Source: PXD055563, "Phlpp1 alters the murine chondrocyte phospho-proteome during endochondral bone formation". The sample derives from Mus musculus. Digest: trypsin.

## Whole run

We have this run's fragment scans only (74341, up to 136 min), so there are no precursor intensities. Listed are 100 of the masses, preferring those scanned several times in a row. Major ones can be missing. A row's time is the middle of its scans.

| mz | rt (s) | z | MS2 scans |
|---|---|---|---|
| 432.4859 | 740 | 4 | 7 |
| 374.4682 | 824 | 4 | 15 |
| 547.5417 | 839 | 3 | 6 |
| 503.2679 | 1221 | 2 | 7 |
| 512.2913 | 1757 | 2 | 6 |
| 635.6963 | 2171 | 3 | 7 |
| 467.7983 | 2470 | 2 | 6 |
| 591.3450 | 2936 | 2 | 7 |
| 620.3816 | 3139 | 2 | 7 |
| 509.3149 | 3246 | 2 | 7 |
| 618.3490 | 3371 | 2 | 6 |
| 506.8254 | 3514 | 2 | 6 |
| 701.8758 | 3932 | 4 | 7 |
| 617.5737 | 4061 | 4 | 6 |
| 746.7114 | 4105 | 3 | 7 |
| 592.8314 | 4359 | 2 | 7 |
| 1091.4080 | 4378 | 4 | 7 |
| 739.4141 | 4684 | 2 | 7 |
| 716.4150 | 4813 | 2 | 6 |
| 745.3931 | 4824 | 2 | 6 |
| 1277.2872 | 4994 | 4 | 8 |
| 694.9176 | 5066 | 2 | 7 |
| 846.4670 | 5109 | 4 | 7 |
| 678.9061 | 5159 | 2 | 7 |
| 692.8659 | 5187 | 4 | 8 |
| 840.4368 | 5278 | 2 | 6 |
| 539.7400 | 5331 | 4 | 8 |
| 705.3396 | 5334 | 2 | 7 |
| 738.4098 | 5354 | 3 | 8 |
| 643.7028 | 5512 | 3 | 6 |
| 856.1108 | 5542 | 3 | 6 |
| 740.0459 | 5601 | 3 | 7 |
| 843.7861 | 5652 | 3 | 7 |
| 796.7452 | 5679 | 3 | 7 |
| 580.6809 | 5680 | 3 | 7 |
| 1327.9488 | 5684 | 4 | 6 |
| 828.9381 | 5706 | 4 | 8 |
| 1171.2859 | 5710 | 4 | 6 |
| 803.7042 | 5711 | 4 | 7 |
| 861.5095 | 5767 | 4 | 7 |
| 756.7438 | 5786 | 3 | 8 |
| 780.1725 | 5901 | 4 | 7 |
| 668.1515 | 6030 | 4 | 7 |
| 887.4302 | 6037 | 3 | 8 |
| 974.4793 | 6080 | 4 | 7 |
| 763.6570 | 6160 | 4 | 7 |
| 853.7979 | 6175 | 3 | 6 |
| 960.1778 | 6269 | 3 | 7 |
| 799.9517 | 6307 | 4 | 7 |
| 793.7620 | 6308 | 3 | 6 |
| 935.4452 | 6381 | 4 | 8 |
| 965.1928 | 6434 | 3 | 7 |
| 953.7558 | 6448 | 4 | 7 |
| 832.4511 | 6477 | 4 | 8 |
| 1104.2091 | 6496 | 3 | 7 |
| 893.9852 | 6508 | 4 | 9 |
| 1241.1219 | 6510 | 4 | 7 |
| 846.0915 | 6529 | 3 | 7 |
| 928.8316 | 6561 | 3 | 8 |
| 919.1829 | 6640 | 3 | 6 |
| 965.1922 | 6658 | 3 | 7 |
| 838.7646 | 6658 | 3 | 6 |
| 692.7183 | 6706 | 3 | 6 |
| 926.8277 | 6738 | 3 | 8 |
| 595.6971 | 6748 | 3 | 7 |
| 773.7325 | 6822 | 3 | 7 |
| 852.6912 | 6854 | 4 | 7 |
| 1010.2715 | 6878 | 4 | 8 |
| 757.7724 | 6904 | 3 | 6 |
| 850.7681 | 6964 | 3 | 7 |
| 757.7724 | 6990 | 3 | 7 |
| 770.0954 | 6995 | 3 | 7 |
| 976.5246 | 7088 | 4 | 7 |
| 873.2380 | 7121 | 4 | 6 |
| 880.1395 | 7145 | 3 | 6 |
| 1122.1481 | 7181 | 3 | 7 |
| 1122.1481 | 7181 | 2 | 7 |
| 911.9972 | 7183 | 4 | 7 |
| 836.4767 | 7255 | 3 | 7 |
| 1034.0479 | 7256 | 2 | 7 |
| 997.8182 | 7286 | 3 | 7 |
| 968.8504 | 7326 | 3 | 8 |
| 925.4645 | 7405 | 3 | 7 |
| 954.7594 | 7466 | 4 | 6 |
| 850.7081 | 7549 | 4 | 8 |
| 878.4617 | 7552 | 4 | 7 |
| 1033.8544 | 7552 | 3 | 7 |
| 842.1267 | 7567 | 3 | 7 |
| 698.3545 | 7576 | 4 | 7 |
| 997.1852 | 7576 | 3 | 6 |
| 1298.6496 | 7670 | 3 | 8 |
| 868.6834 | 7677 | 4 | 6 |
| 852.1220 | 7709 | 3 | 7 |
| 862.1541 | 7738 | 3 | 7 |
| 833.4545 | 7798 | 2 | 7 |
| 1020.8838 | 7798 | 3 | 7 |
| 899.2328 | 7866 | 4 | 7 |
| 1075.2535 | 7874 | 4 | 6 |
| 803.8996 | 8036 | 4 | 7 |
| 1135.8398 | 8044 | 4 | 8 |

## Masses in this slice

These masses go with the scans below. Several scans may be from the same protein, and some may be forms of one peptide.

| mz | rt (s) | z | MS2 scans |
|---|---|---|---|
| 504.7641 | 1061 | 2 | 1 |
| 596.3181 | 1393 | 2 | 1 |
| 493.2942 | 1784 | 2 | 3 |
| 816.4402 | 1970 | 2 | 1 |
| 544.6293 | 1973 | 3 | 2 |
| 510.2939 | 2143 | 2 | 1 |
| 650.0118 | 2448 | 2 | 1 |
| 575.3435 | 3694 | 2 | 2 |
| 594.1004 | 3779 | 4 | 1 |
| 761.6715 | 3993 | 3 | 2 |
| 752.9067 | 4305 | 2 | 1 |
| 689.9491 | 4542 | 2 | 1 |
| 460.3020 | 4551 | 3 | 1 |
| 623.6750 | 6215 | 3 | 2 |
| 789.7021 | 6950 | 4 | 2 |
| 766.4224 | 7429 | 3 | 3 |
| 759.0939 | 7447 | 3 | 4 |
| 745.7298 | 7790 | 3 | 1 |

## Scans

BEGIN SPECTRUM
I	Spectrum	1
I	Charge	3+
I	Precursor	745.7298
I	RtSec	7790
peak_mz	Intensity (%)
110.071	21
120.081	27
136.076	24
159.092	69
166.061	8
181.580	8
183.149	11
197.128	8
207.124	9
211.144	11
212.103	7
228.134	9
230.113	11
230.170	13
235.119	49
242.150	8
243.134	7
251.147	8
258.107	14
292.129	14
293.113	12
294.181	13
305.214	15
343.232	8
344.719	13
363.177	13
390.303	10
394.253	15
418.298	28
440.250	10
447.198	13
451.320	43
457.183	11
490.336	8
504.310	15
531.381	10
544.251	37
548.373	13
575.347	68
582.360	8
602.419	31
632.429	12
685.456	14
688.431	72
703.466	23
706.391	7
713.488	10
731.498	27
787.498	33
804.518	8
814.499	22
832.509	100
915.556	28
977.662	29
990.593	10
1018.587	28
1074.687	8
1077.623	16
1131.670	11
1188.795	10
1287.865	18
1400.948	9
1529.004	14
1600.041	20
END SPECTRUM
Top hit: (tmtpro)-LALTEWLQEFGVPHQY (98%)
Peak assignments:
m/z 110.071: immonium H
m/z 120.081: immonium F
m/z 136.076: immonium Y
m/z 159.092: immonium W
m/z 292.129: y2-H2O
m/z 293.113: y2-NH3
m/z 305.214: cleaved tag
m/z 363.177: int(PHQ)
m/z 390.303: a1
m/z 418.298: b1
m/z 447.198: y3
m/z 544.251: y4
m/z 602.419: b3
m/z 685.456: b4-H2O
m/z 703.466: b4
m/z 804.518: a5
m/z 814.499: b5-H2O
m/z 832.509: b5
m/z 990.593: a6
m/z 1018.587: b6
m/z 1131.670: b7

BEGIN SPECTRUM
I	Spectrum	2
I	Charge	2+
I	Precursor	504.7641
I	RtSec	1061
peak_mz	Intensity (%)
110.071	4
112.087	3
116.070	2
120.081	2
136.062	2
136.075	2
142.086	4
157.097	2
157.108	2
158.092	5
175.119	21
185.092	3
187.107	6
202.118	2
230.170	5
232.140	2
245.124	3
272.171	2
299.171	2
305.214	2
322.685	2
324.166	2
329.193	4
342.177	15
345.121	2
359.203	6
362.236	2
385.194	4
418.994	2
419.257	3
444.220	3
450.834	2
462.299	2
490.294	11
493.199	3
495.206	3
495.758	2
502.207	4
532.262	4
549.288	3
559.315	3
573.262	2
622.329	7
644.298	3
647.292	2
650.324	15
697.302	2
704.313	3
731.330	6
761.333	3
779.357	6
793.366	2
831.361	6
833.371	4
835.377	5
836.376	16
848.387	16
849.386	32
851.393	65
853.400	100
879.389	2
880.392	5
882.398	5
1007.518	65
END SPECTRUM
Top hit: (tmtpro)-GGAC(cam)PSR (99%)
Peak assignments:
m/z 112.087: immonium R-NH3
m/z 157.108: y1-H2O
m/z 158.092: y1-NH3
m/z 175.119: y1
m/z 245.124: y2-NH3
m/z 305.214: cleaved tag
m/z 342.177: y3-NH3
m/z 359.203: y3
m/z 362.236: b1
m/z 419.257: b2
m/z 462.299: a3
m/z 490.294: b3
m/z 495.758: p-H2O^2+
m/z 502.207: y4-NH3
m/z 622.329: a4
m/z 647.292: y6
m/z 650.324: b4

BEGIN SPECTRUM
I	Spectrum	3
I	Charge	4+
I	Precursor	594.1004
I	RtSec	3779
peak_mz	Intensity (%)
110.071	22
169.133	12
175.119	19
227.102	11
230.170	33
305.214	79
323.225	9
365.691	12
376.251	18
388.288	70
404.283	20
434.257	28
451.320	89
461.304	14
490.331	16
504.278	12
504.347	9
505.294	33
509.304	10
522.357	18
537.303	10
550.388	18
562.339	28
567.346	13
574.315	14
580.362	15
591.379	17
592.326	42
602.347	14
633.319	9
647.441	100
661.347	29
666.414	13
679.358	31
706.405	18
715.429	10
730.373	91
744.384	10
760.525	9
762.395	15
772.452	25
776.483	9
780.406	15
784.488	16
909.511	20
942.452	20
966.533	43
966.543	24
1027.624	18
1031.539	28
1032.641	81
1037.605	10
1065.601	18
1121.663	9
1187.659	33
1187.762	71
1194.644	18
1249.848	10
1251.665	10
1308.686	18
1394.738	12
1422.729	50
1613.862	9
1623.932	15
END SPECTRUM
Top hit: (tmtpro)-EASSTQDTGK(tmtpro)LPVK(tmtpro) (99%)
Peak assignments:
m/z 305.214: cleaved tag
m/z 434.257: b1
m/z 451.320: y1
m/z 505.294: b2
m/z 550.388: y2
m/z 574.315: b3-H2O
m/z 591.379: int(TGK(tmtpro))
m/z 592.326: b3
m/z 647.441: y3
m/z 661.347: b4-H2O
m/z 679.358: b4
m/z 706.405: int(DTGK(tmtpro))
m/z 760.525: y4
m/z 762.395: b5-H2O
m/z 780.406: b5
m/z 1249.848: y6
m/z 1613.862: b10

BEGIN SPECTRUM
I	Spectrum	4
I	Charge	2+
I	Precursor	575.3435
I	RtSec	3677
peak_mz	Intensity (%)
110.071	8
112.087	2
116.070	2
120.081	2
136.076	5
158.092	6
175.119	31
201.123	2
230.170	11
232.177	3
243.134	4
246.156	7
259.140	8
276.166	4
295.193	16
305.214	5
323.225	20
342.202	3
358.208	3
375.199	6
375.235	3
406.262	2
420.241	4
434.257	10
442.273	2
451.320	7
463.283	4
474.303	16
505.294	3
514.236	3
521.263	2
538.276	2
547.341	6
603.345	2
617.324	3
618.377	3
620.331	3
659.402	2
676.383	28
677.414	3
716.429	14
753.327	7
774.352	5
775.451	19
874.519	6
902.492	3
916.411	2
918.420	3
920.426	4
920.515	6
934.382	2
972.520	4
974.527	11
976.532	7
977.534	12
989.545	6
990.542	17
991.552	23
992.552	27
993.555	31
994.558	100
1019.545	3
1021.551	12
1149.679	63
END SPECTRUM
Top hit: (tmtpro)-ELEVVTR (99%)
Peak assignments:
m/z 112.087: immonium R-NH3
m/z 158.092: y1-NH3
m/z 175.119: y1
m/z 259.140: y2-NH3
m/z 276.166: y2
m/z 305.214: cleaved tag
m/z 342.202: int(LEV)
m/z 358.208: y3-NH3
m/z 375.235: y3
m/z 406.262: a1
m/z 434.257: b1
m/z 474.303: y4
m/z 547.341: b2
m/z 603.345: y5
m/z 676.383: b3
m/z 716.429: y6
m/z 775.451: b4
m/z 874.519: b5
m/z 1149.679: p

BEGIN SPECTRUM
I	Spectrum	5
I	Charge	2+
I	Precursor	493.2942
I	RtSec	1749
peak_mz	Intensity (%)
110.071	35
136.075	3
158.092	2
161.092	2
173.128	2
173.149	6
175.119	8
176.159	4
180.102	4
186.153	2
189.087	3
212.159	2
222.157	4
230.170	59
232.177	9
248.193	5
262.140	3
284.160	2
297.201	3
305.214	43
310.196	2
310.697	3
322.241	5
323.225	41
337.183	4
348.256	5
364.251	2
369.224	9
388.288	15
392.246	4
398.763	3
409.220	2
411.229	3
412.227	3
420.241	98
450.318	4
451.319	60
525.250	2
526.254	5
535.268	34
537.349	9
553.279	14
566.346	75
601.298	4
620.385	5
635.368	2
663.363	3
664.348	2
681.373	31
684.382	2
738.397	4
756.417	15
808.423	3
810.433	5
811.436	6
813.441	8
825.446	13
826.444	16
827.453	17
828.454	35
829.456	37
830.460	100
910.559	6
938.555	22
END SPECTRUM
Top hit: no confident match

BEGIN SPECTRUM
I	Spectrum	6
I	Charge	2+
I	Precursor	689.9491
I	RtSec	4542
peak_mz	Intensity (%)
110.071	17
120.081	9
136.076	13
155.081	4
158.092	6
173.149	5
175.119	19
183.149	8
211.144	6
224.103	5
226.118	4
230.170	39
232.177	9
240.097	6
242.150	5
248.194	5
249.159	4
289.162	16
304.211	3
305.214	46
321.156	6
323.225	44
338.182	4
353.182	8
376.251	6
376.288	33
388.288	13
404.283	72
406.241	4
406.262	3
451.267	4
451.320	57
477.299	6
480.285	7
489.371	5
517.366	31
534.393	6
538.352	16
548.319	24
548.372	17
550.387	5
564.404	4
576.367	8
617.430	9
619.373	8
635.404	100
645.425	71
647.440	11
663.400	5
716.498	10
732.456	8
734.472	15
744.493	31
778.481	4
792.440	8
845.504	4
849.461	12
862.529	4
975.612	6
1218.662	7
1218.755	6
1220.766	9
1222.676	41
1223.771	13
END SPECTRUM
Top hit: (tmtpro)-VIQVPSK(tmtpro) (98%)
Peak assignments:
m/z 242.150: int(IQ)
m/z 305.214: cleaved tag
m/z 376.288: a1
m/z 404.283: b1
m/z 451.320: y1
m/z 489.371: a2
m/z 517.366: b2
m/z 538.352: y2
m/z 617.430: a3
m/z 635.404: y3
m/z 645.425: b3
m/z 716.498: a4
m/z 734.472: y4
m/z 744.493: b4
m/z 845.504: y5-NH3
m/z 862.529: y5
m/z 975.612: y6

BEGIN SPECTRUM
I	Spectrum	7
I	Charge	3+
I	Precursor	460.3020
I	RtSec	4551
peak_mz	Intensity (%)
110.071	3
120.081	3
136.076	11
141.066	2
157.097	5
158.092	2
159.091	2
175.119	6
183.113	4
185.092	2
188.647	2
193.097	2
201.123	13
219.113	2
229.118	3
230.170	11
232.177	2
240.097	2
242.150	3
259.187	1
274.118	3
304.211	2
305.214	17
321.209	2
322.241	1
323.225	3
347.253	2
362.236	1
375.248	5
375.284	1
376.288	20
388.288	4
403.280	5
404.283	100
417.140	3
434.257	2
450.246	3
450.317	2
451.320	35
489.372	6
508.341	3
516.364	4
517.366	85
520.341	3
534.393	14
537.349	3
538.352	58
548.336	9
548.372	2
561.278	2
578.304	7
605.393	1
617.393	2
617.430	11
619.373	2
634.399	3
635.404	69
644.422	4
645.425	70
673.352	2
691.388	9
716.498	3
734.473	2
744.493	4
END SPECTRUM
The same neutral mass as scan 6, at another charge and at about the same time. Shared peaks include that scan's b1, b2, b3, b4, y1, y2, y3 and y4.
Top hit: (tmtpro)-VIQVPSK(tmtpro) (99%)
Peak assignments:
m/z 157.097: int(PS-CO)
m/z 185.092: int(PS)
m/z 242.150: int(IQ)
m/z 305.214: cleaved tag
m/z 376.288: a1
m/z 404.283: b1
m/z 451.320: y1
m/z 489.372: a2
m/z 517.366: b2
m/z 520.341: y2-H2O
m/z 538.352: y2
m/z 617.393: y3-H2O
m/z 617.430: a3
m/z 635.404: y3
m/z 645.425: b3
m/z 716.498: a4
m/z 734.473: y4
m/z 744.493: b4

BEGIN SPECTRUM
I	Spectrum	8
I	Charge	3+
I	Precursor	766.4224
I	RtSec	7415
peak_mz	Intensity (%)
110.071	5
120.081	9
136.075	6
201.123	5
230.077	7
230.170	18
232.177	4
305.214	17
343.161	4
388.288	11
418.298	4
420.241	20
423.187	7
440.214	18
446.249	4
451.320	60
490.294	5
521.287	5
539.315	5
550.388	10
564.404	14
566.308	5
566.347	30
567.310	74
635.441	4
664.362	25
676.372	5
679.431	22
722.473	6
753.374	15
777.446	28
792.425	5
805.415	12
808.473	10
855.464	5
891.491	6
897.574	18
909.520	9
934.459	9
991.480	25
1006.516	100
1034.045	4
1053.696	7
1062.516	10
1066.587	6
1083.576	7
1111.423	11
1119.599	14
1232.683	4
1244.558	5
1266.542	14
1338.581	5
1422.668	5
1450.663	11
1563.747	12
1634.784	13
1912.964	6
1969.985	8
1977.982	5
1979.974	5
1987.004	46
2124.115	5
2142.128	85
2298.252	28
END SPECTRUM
Top hit: (tmtpro)-SETSGSFEDALLAIVK(tmtpro) with a sodium ion in place of a proton (+21.982 Da) (unlocalised) (40%)
Peak assignments:
m/z 120.081: immonium F
m/z 305.214: cleaved tag
m/z 451.320: y1
m/z 521.287: b2
m/z 550.388: y2
m/z 1266.542: b9
m/z 1422.668: a11
m/z 1450.663: b11
m/z 1563.747: b12
m/z 1634.784: b13

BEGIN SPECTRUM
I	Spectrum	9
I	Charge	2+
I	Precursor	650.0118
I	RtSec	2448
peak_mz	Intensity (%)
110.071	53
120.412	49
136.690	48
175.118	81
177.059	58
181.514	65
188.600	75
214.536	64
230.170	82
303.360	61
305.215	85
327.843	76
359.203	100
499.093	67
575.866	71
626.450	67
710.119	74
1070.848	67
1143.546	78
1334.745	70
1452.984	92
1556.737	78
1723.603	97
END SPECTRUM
Top hit: unidentified

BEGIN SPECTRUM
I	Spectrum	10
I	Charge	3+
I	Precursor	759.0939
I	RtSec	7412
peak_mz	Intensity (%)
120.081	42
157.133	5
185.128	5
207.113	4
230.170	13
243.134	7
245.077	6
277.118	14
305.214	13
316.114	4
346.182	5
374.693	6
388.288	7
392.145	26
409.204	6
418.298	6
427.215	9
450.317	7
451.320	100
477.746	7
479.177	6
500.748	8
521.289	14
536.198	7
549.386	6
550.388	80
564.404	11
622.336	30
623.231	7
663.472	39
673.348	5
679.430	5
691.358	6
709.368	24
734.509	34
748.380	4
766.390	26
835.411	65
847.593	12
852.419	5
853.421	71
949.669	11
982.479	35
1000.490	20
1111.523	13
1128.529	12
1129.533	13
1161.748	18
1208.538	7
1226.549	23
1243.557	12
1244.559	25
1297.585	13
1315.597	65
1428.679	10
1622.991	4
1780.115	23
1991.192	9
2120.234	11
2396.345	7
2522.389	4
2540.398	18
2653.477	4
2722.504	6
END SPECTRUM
Top hit: (tmtpro)-SETSGSFEDALLAIVK(tmtpro) (99%)
Peak assignments:
m/z 120.081: immonium F
m/z 157.133: int(AL-CO)
m/z 185.128: int(AL)
m/z 245.077: int(ED)
m/z 277.118: int(FE)
m/z 305.214: cleaved tag
m/z 316.114: int(EDA)
m/z 392.145: int(FED)
m/z 451.320: y1
m/z 479.177: int(SFED)
m/z 521.289: b2
m/z 550.388: y2
m/z 622.336: b3
m/z 663.472: y3
m/z 691.358: b4-H2O
m/z 709.368: b4
m/z 734.509: y4
m/z 748.380: b5-H2O
m/z 766.390: b5
m/z 835.411: b6-H2O
m/z 847.593: y5
m/z 853.421: b6
m/z 982.479: b7-H2O
m/z 1000.490: b7
m/z 1111.523: b8-H2O
m/z 1129.533: b8
m/z 1226.549: b9-H2O
m/z 1244.559: b9
m/z 1297.585: b10-H2O
m/z 1315.597: b10
m/z 1428.679: b11

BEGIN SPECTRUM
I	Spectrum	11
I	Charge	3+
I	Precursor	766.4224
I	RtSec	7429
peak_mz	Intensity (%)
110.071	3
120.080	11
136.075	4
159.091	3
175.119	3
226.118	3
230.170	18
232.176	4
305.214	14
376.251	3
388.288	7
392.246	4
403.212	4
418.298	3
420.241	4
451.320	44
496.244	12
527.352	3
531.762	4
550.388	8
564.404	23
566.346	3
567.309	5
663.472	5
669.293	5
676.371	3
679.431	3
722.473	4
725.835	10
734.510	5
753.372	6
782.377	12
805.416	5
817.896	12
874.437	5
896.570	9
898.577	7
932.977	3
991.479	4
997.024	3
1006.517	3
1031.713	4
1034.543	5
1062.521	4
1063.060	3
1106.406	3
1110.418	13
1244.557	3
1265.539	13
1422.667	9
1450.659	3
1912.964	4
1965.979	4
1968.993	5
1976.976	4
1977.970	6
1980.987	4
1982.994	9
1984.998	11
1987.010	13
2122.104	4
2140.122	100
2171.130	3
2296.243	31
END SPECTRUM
Top hit: (tmtpro)-SETSGSFEDALLAIVK(tmtpro) with a sodium ion in place of a proton (+21.982 Da) (unlocalised) (40%)
Peak assignments:
m/z 120.080: immonium F
m/z 305.214: cleaved tag
m/z 392.246: b1
m/z 451.320: y1
m/z 550.388: y2
m/z 663.472: y3
m/z 734.510: y4
m/z 1031.713: y7
m/z 1422.667: a11
m/z 1450.659: b11

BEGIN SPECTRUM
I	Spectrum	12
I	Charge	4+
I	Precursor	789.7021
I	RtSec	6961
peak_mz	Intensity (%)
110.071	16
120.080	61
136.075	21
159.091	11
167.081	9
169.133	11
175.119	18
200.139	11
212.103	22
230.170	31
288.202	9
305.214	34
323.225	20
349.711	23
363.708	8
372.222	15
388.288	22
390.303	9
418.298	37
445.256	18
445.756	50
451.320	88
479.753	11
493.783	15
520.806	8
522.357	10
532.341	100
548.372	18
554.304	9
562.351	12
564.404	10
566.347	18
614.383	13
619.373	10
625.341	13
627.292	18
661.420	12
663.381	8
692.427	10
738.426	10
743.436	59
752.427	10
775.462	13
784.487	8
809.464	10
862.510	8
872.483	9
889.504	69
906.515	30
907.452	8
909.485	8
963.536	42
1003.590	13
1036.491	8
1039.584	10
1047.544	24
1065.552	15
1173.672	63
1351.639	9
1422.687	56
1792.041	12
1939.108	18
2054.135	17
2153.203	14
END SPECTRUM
Top hit: (tmtpro)-LNPNFLVDFGK(tmtpro)EPLGPALAHELR (99%)
Peak assignments:
m/z 110.071: immonium H
m/z 120.080: immonium F
m/z 175.119: y1
m/z 212.103: int(NP)
m/z 288.202: y2
m/z 305.214: cleaved tag
m/z 390.303: a1
m/z 418.298: b1
m/z 532.341: b2
m/z 554.304: y4
m/z 562.351: int(K(tmtpro)E)
m/z 619.373: int(GK(tmtpro)E)
m/z 625.341: y5
m/z 738.426: y6
m/z 743.436: b4
m/z 752.427: int(DFGK(tmtpro))
m/z 809.464: y7
m/z 906.515: y8
m/z 963.536: y9
m/z 1003.590: b6
m/z 1173.672: y11
m/z 1792.041: y14
m/z 1939.108: y15
m/z 2054.135: y16
m/z 2153.203: y17

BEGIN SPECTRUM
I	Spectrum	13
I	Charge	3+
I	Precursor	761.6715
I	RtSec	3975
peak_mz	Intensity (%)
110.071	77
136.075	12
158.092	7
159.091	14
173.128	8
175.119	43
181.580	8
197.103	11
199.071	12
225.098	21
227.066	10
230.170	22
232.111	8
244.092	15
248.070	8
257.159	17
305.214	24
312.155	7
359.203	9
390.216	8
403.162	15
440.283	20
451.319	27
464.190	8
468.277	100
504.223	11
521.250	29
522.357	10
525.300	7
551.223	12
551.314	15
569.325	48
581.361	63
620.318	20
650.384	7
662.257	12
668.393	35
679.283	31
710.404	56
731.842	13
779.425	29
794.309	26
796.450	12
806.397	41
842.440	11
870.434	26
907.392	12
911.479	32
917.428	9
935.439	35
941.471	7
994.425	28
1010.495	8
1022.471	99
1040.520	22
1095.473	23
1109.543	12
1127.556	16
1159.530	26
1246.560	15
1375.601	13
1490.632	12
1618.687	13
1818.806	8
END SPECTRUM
Top hit: (tmtpro)-YLEC(cam)ASC(cam)TSLDQSC(cam)ER (99%)
Peak assignments:
m/z 136.075: immonium Y
m/z 158.092: y1-NH3
m/z 175.119: y1
m/z 305.214: cleaved tag
m/z 403.162: int(LEC(cam))
m/z 440.283: a1
m/z 464.190: y3
m/z 468.277: b1
m/z 551.223: y4
m/z 581.361: b2
m/z 662.257: y5-NH3
m/z 679.283: y5
m/z 710.404: b3
m/z 794.309: y6
m/z 842.440: a4
m/z 870.434: b4
m/z 907.392: y7
m/z 941.471: b5
m/z 994.425: y8
m/z 1010.495: b6-H2O
m/z 1095.473: y9

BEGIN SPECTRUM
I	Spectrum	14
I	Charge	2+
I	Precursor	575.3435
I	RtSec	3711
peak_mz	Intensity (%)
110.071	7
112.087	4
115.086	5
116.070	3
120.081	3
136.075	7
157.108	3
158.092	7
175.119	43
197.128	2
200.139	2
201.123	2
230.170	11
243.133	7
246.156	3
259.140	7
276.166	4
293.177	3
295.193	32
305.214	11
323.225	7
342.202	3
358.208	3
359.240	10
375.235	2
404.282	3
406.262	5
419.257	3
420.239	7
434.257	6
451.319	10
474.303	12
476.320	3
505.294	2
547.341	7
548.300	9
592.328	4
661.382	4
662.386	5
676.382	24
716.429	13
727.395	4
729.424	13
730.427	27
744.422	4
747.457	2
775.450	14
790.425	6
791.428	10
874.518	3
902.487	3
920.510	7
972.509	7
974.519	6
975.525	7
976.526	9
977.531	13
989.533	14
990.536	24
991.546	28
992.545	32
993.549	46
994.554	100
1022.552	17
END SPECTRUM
The same precursor as scan 4. Recurring here: that scan's b3, b4, b5, y1, y2, y3, y4 and y6.
Top hit: (tmtpro)-ELEVVTR (99%)
Peak assignments:
m/z 112.087: immonium R-NH3
m/z 157.108: y1-H2O
m/z 158.092: y1-NH3
m/z 175.119: y1
m/z 259.140: y2-NH3
m/z 276.166: y2
m/z 305.214: cleaved tag
m/z 342.202: int(LEV)
m/z 358.208: y3-NH3
m/z 375.235: y3
m/z 406.262: a1
m/z 434.257: b1
m/z 474.303: y4
m/z 547.341: b2
m/z 676.382: b3
m/z 716.429: y6
m/z 747.457: a4
m/z 775.450: b4
m/z 874.518: b5

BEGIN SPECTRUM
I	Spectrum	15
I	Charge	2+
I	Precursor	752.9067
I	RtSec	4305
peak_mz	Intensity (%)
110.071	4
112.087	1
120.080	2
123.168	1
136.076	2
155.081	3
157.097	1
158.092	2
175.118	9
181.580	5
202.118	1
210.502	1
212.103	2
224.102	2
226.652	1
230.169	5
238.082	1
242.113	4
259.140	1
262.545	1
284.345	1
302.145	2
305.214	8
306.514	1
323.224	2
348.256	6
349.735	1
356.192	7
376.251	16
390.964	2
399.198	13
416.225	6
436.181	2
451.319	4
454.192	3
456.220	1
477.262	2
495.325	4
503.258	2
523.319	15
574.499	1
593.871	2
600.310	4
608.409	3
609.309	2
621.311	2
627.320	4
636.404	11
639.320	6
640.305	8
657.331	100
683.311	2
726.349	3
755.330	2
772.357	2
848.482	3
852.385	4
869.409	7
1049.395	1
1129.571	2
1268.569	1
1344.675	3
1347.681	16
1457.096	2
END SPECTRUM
Top hit: (tmtpro)-AFLPN(deam)GPSPGSR (99%)
Peak assignments:
m/z 112.087: immonium R-NH3
m/z 120.080: immonium F
m/z 155.081: int(GP)
m/z 158.092: y1-NH3
m/z 175.118: y1
m/z 224.102: int(GPS-H2O)
m/z 242.113: int(GPS)
m/z 302.145: y3-NH3
m/z 305.214: cleaved tag
m/z 348.256: a1
m/z 376.251: b1
m/z 399.198: y4-NH3
m/z 416.225: y4
m/z 454.192: int(PN(deam)GPS)
m/z 495.325: a2
m/z 503.258: y5
m/z 523.319: b2
m/z 600.310: y6
m/z 608.409: a3
m/z 636.404: b3
m/z 639.320: y7-H2O
m/z 640.305: y7-NH3
m/z 657.331: y7
m/z 755.330: y8-NH3
m/z 772.357: y8
m/z 848.482: b5
m/z 852.385: y9-NH3
m/z 869.409: y9
m/z 1129.571: y11

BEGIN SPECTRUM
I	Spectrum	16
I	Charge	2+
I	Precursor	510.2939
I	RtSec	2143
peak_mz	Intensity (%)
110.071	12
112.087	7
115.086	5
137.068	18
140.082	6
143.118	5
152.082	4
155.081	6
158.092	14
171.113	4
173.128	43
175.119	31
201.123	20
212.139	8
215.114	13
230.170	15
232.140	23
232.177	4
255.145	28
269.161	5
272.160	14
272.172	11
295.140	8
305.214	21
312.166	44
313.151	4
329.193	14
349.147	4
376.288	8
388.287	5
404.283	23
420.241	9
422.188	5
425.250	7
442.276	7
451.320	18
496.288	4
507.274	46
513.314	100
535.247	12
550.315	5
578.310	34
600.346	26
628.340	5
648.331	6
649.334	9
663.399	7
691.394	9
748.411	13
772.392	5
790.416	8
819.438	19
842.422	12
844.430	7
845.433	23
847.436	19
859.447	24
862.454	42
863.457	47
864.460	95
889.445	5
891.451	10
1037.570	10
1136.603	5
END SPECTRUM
Top hit: (tmtpro)-SDAIGPR (99%)
Peak assignments:
m/z 112.087: immonium R-NH3
m/z 158.092: y1-NH3
m/z 175.119: y1
m/z 255.145: y2-NH3
m/z 272.172: y2
m/z 305.214: cleaved tag
m/z 312.166: y3-NH3
m/z 329.193: y3
m/z 425.250: y4-NH3
m/z 442.276: y4
m/z 496.288: y5-NH3
m/z 507.274: b2
m/z 513.314: y5
m/z 550.315: a3
m/z 578.310: b3
m/z 628.340: y6
m/z 663.399: a4
m/z 691.394: b4
m/z 748.411: b5

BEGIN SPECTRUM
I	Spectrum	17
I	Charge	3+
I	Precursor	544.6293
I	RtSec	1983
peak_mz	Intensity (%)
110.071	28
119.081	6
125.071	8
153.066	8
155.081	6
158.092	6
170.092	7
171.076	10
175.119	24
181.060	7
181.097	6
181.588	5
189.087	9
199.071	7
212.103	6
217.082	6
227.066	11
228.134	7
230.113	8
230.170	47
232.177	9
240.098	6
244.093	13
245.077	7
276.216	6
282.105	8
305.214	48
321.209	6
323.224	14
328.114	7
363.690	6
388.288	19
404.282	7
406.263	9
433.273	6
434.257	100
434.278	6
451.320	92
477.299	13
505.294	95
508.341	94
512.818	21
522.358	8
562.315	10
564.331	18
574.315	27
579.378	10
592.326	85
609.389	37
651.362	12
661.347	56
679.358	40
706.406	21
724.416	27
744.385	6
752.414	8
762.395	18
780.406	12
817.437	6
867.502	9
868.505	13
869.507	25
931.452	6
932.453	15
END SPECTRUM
Compared with scan 3, this peptide measures about 741.51 Da lighter. Shared peaks include that scan's b1, b2, b3, b4, b5 and y1. Shifted by that mass: that scan's y6 to 508.341 (y2 here).
Top hit: (tmtpro)-EASSTQDTGK(tmtpro) (99%)
Peak assignments:
m/z 171.076: int(ST-H2O)
m/z 189.087: int(ST)
m/z 199.071: int(DT-H2O)
m/z 212.103: int(TQ-H2O)
m/z 217.082: int(DT)
m/z 230.113: int(TQ)
m/z 244.093: int(QD)
m/z 305.214: cleaved tag
m/z 406.263: a1
m/z 434.257: b1
m/z 451.320: y1
m/z 477.299: a2
m/z 505.294: b2
m/z 508.341: y2
m/z 564.331: a3
m/z 574.315: b3-H2O
m/z 592.326: b3
m/z 609.389: y3
m/z 651.362: a4
m/z 661.347: b4-H2O
m/z 679.358: b4
m/z 706.406: y4-H2O
m/z 724.416: y4
m/z 752.414: a5
m/z 762.395: b5-H2O
m/z 780.406: b5

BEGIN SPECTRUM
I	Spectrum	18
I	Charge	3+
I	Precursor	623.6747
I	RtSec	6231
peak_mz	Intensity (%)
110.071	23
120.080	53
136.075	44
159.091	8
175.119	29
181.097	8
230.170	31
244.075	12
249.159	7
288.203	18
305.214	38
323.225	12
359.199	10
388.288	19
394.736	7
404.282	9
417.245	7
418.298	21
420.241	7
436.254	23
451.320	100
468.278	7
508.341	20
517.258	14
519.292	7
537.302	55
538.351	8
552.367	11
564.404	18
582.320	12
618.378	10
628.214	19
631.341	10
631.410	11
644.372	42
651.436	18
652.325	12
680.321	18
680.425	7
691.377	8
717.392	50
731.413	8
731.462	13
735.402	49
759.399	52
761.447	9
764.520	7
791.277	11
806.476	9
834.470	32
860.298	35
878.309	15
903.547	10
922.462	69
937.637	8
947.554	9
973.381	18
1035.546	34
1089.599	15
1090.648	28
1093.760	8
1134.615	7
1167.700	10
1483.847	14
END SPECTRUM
Top hit: (tmtpro)-MTPTVLYDVQELR (99%)
Peak assignments:
m/z 136.075: immonium Y
m/z 175.119: y1
m/z 288.203: y2
m/z 305.214: cleaved tag
m/z 417.245: y3
m/z 436.254: b1
m/z 519.292: b2-H2O
m/z 537.302: b2
m/z 644.372: y5
m/z 735.402: b4
m/z 759.399: y6
m/z 806.476: a5
m/z 834.470: b5
m/z 922.462: y7
m/z 947.554: b6
m/z 1035.546: y8
m/z 1134.615: y9

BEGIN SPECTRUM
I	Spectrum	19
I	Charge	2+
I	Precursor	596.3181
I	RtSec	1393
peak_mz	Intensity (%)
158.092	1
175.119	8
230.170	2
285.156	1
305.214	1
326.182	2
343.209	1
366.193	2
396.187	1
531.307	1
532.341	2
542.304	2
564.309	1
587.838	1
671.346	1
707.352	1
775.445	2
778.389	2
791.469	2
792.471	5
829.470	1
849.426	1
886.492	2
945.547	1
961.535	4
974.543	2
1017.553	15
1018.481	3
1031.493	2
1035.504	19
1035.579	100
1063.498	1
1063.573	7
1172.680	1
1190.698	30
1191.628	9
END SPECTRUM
Top hit: (tmtpro)-SEEGAAPAR (90%)
Peak assignments:
m/z 158.092: y1-NH3
m/z 175.119: y1
m/z 305.214: cleaved tag
m/z 326.182: y3-NH3
m/z 343.209: y3
m/z 542.304: y6
m/z 671.346: y7
m/z 707.352: b4
m/z 778.389: b5
m/z 849.426: b6
m/z 1191.628: p

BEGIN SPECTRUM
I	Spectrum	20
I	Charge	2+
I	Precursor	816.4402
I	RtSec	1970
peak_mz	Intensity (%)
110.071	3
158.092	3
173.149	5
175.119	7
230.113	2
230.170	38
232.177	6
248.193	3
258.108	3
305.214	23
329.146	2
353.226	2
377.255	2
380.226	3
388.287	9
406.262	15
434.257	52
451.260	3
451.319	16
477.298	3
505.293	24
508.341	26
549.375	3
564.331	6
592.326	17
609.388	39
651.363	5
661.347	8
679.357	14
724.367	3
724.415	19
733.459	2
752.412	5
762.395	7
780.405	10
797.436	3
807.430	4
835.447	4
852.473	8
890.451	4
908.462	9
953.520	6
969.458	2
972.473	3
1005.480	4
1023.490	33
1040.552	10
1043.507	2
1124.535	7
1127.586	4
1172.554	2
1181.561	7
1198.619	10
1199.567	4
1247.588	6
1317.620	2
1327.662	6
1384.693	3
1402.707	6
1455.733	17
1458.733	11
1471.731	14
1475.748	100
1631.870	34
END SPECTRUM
The same neutral mass as scan 17, at another charge and at about the same time. The peaks in common include that scan's b2, b3, b4, b5, y1, y2, y3 and y4.
Top hit: (tmtpro)-EASSTQDTGK(tmtpro) (99%)
Peak assignments:
m/z 230.113: int(TQ)
m/z 305.214: cleaved tag
m/z 406.262: a1
m/z 434.257: b1
m/z 451.319: y1
m/z 477.298: a2
m/z 505.293: b2
m/z 508.341: y2
m/z 564.331: a3
m/z 592.326: b3
m/z 609.388: y3
m/z 651.363: a4
m/z 661.347: b4-H2O
m/z 679.357: b4
m/z 724.415: y4
m/z 752.412: a5
m/z 762.395: b5-H2O
m/z 780.405: b5
m/z 807.430: p-H2O^2+
m/z 835.447: y5-NH3
m/z 852.473: y5
m/z 890.451: b6-H2O
m/z 908.462: b6
m/z 953.520: y6
m/z 1005.480: b7-H2O
m/z 1023.490: b7
m/z 1040.552: y7
m/z 1124.535: b8
m/z 1127.586: y8
m/z 1181.561: b9
m/z 1198.619: y9
m/z 1631.870: p

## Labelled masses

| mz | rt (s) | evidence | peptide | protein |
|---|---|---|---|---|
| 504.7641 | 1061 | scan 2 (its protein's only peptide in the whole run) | (tmtpro)-GGAC(cam)PSR | Ehmt2 (rests on one peptide) |
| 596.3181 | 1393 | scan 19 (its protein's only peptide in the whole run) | (tmtpro)-SEEGAAPAR | Abl2 (rests on one peptide) |
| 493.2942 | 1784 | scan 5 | no label | - |
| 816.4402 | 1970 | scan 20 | (tmtpro)-EASSTQDTGK(tmtpro) | Csk |
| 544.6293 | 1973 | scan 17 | (tmtpro)-EASSTQDTGK(tmtpro) | Csk |
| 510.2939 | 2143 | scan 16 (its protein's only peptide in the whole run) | (tmtpro)-SDAIGPR | Frg1 (rests on one peptide) |
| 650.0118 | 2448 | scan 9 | no label | - |
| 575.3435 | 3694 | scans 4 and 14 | (tmtpro)-ELEVVTR | Plaur |
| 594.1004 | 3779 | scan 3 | (tmtpro)-EASSTQDTGK(tmtpro)LPVK(tmtpro) | Csk |
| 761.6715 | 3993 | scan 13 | (tmtpro)-YLEC(cam)ASC(cam)TSLDQSC(cam)ER | Plaur |
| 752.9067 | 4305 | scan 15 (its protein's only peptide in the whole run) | (tmtpro)-AFLPN(deam)GPSPGSR | Plbd2 (rests on one peptide) |
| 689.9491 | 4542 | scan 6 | (tmtpro)-VIQVPSK(tmtpro) | Selenbp1 (or a close relative) |
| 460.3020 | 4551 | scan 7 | (tmtpro)-VIQVPSK(tmtpro) | Selenbp1 (or a close relative) |
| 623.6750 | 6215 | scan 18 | (tmtpro)-MTPTVLYDVQELR | Anxa4 |
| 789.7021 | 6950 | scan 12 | (tmtpro)-LNPNFLVDFGK(tmtpro)EPLGPALAHELR | Selenbp1 (or a close relative) |
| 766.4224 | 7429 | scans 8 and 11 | (tmtpro)-SETSGSFEDALLAIVK(tmtpro) with a sodium ion in place of a proton (+21.982 Da) (unlocalised) (only a guess) | Anxa4, if the peptide is right |
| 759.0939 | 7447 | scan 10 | (tmtpro)-SETSGSFEDALLAIVK(tmtpro) | Anxa4 |
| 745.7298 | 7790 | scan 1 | (tmtpro)-LALTEWLQEFGVPHQY | Oga |

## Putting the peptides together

- Scans 3, 17 and 20: 2 peptides of Tyrosine-protein kinase CSK (Csk, P41241). These scans cover residues 338-351 of its 450 residues.
- Scans 4, 13 and 14: 2 peptides of Urokinase plasminogen activator surface receptor (Plaur, P35456). These scans cover residues 60-66 and 116-131 of its 327 residues.
- Scans 6, 7 and 12: 2 peptides of Methanethiol oxidase (Selenbp1, P17563). These scans cover residues 290-296 and 438-460 of its 472 residues. Each could also come from a close relative.
- Scans 10 and 18: 2 peptides of Annexin A4 (Anxa4, P97429). These scans cover residues 84-96 and 226-241 of its 319 residues. Scans 8 and 11 may belong here too.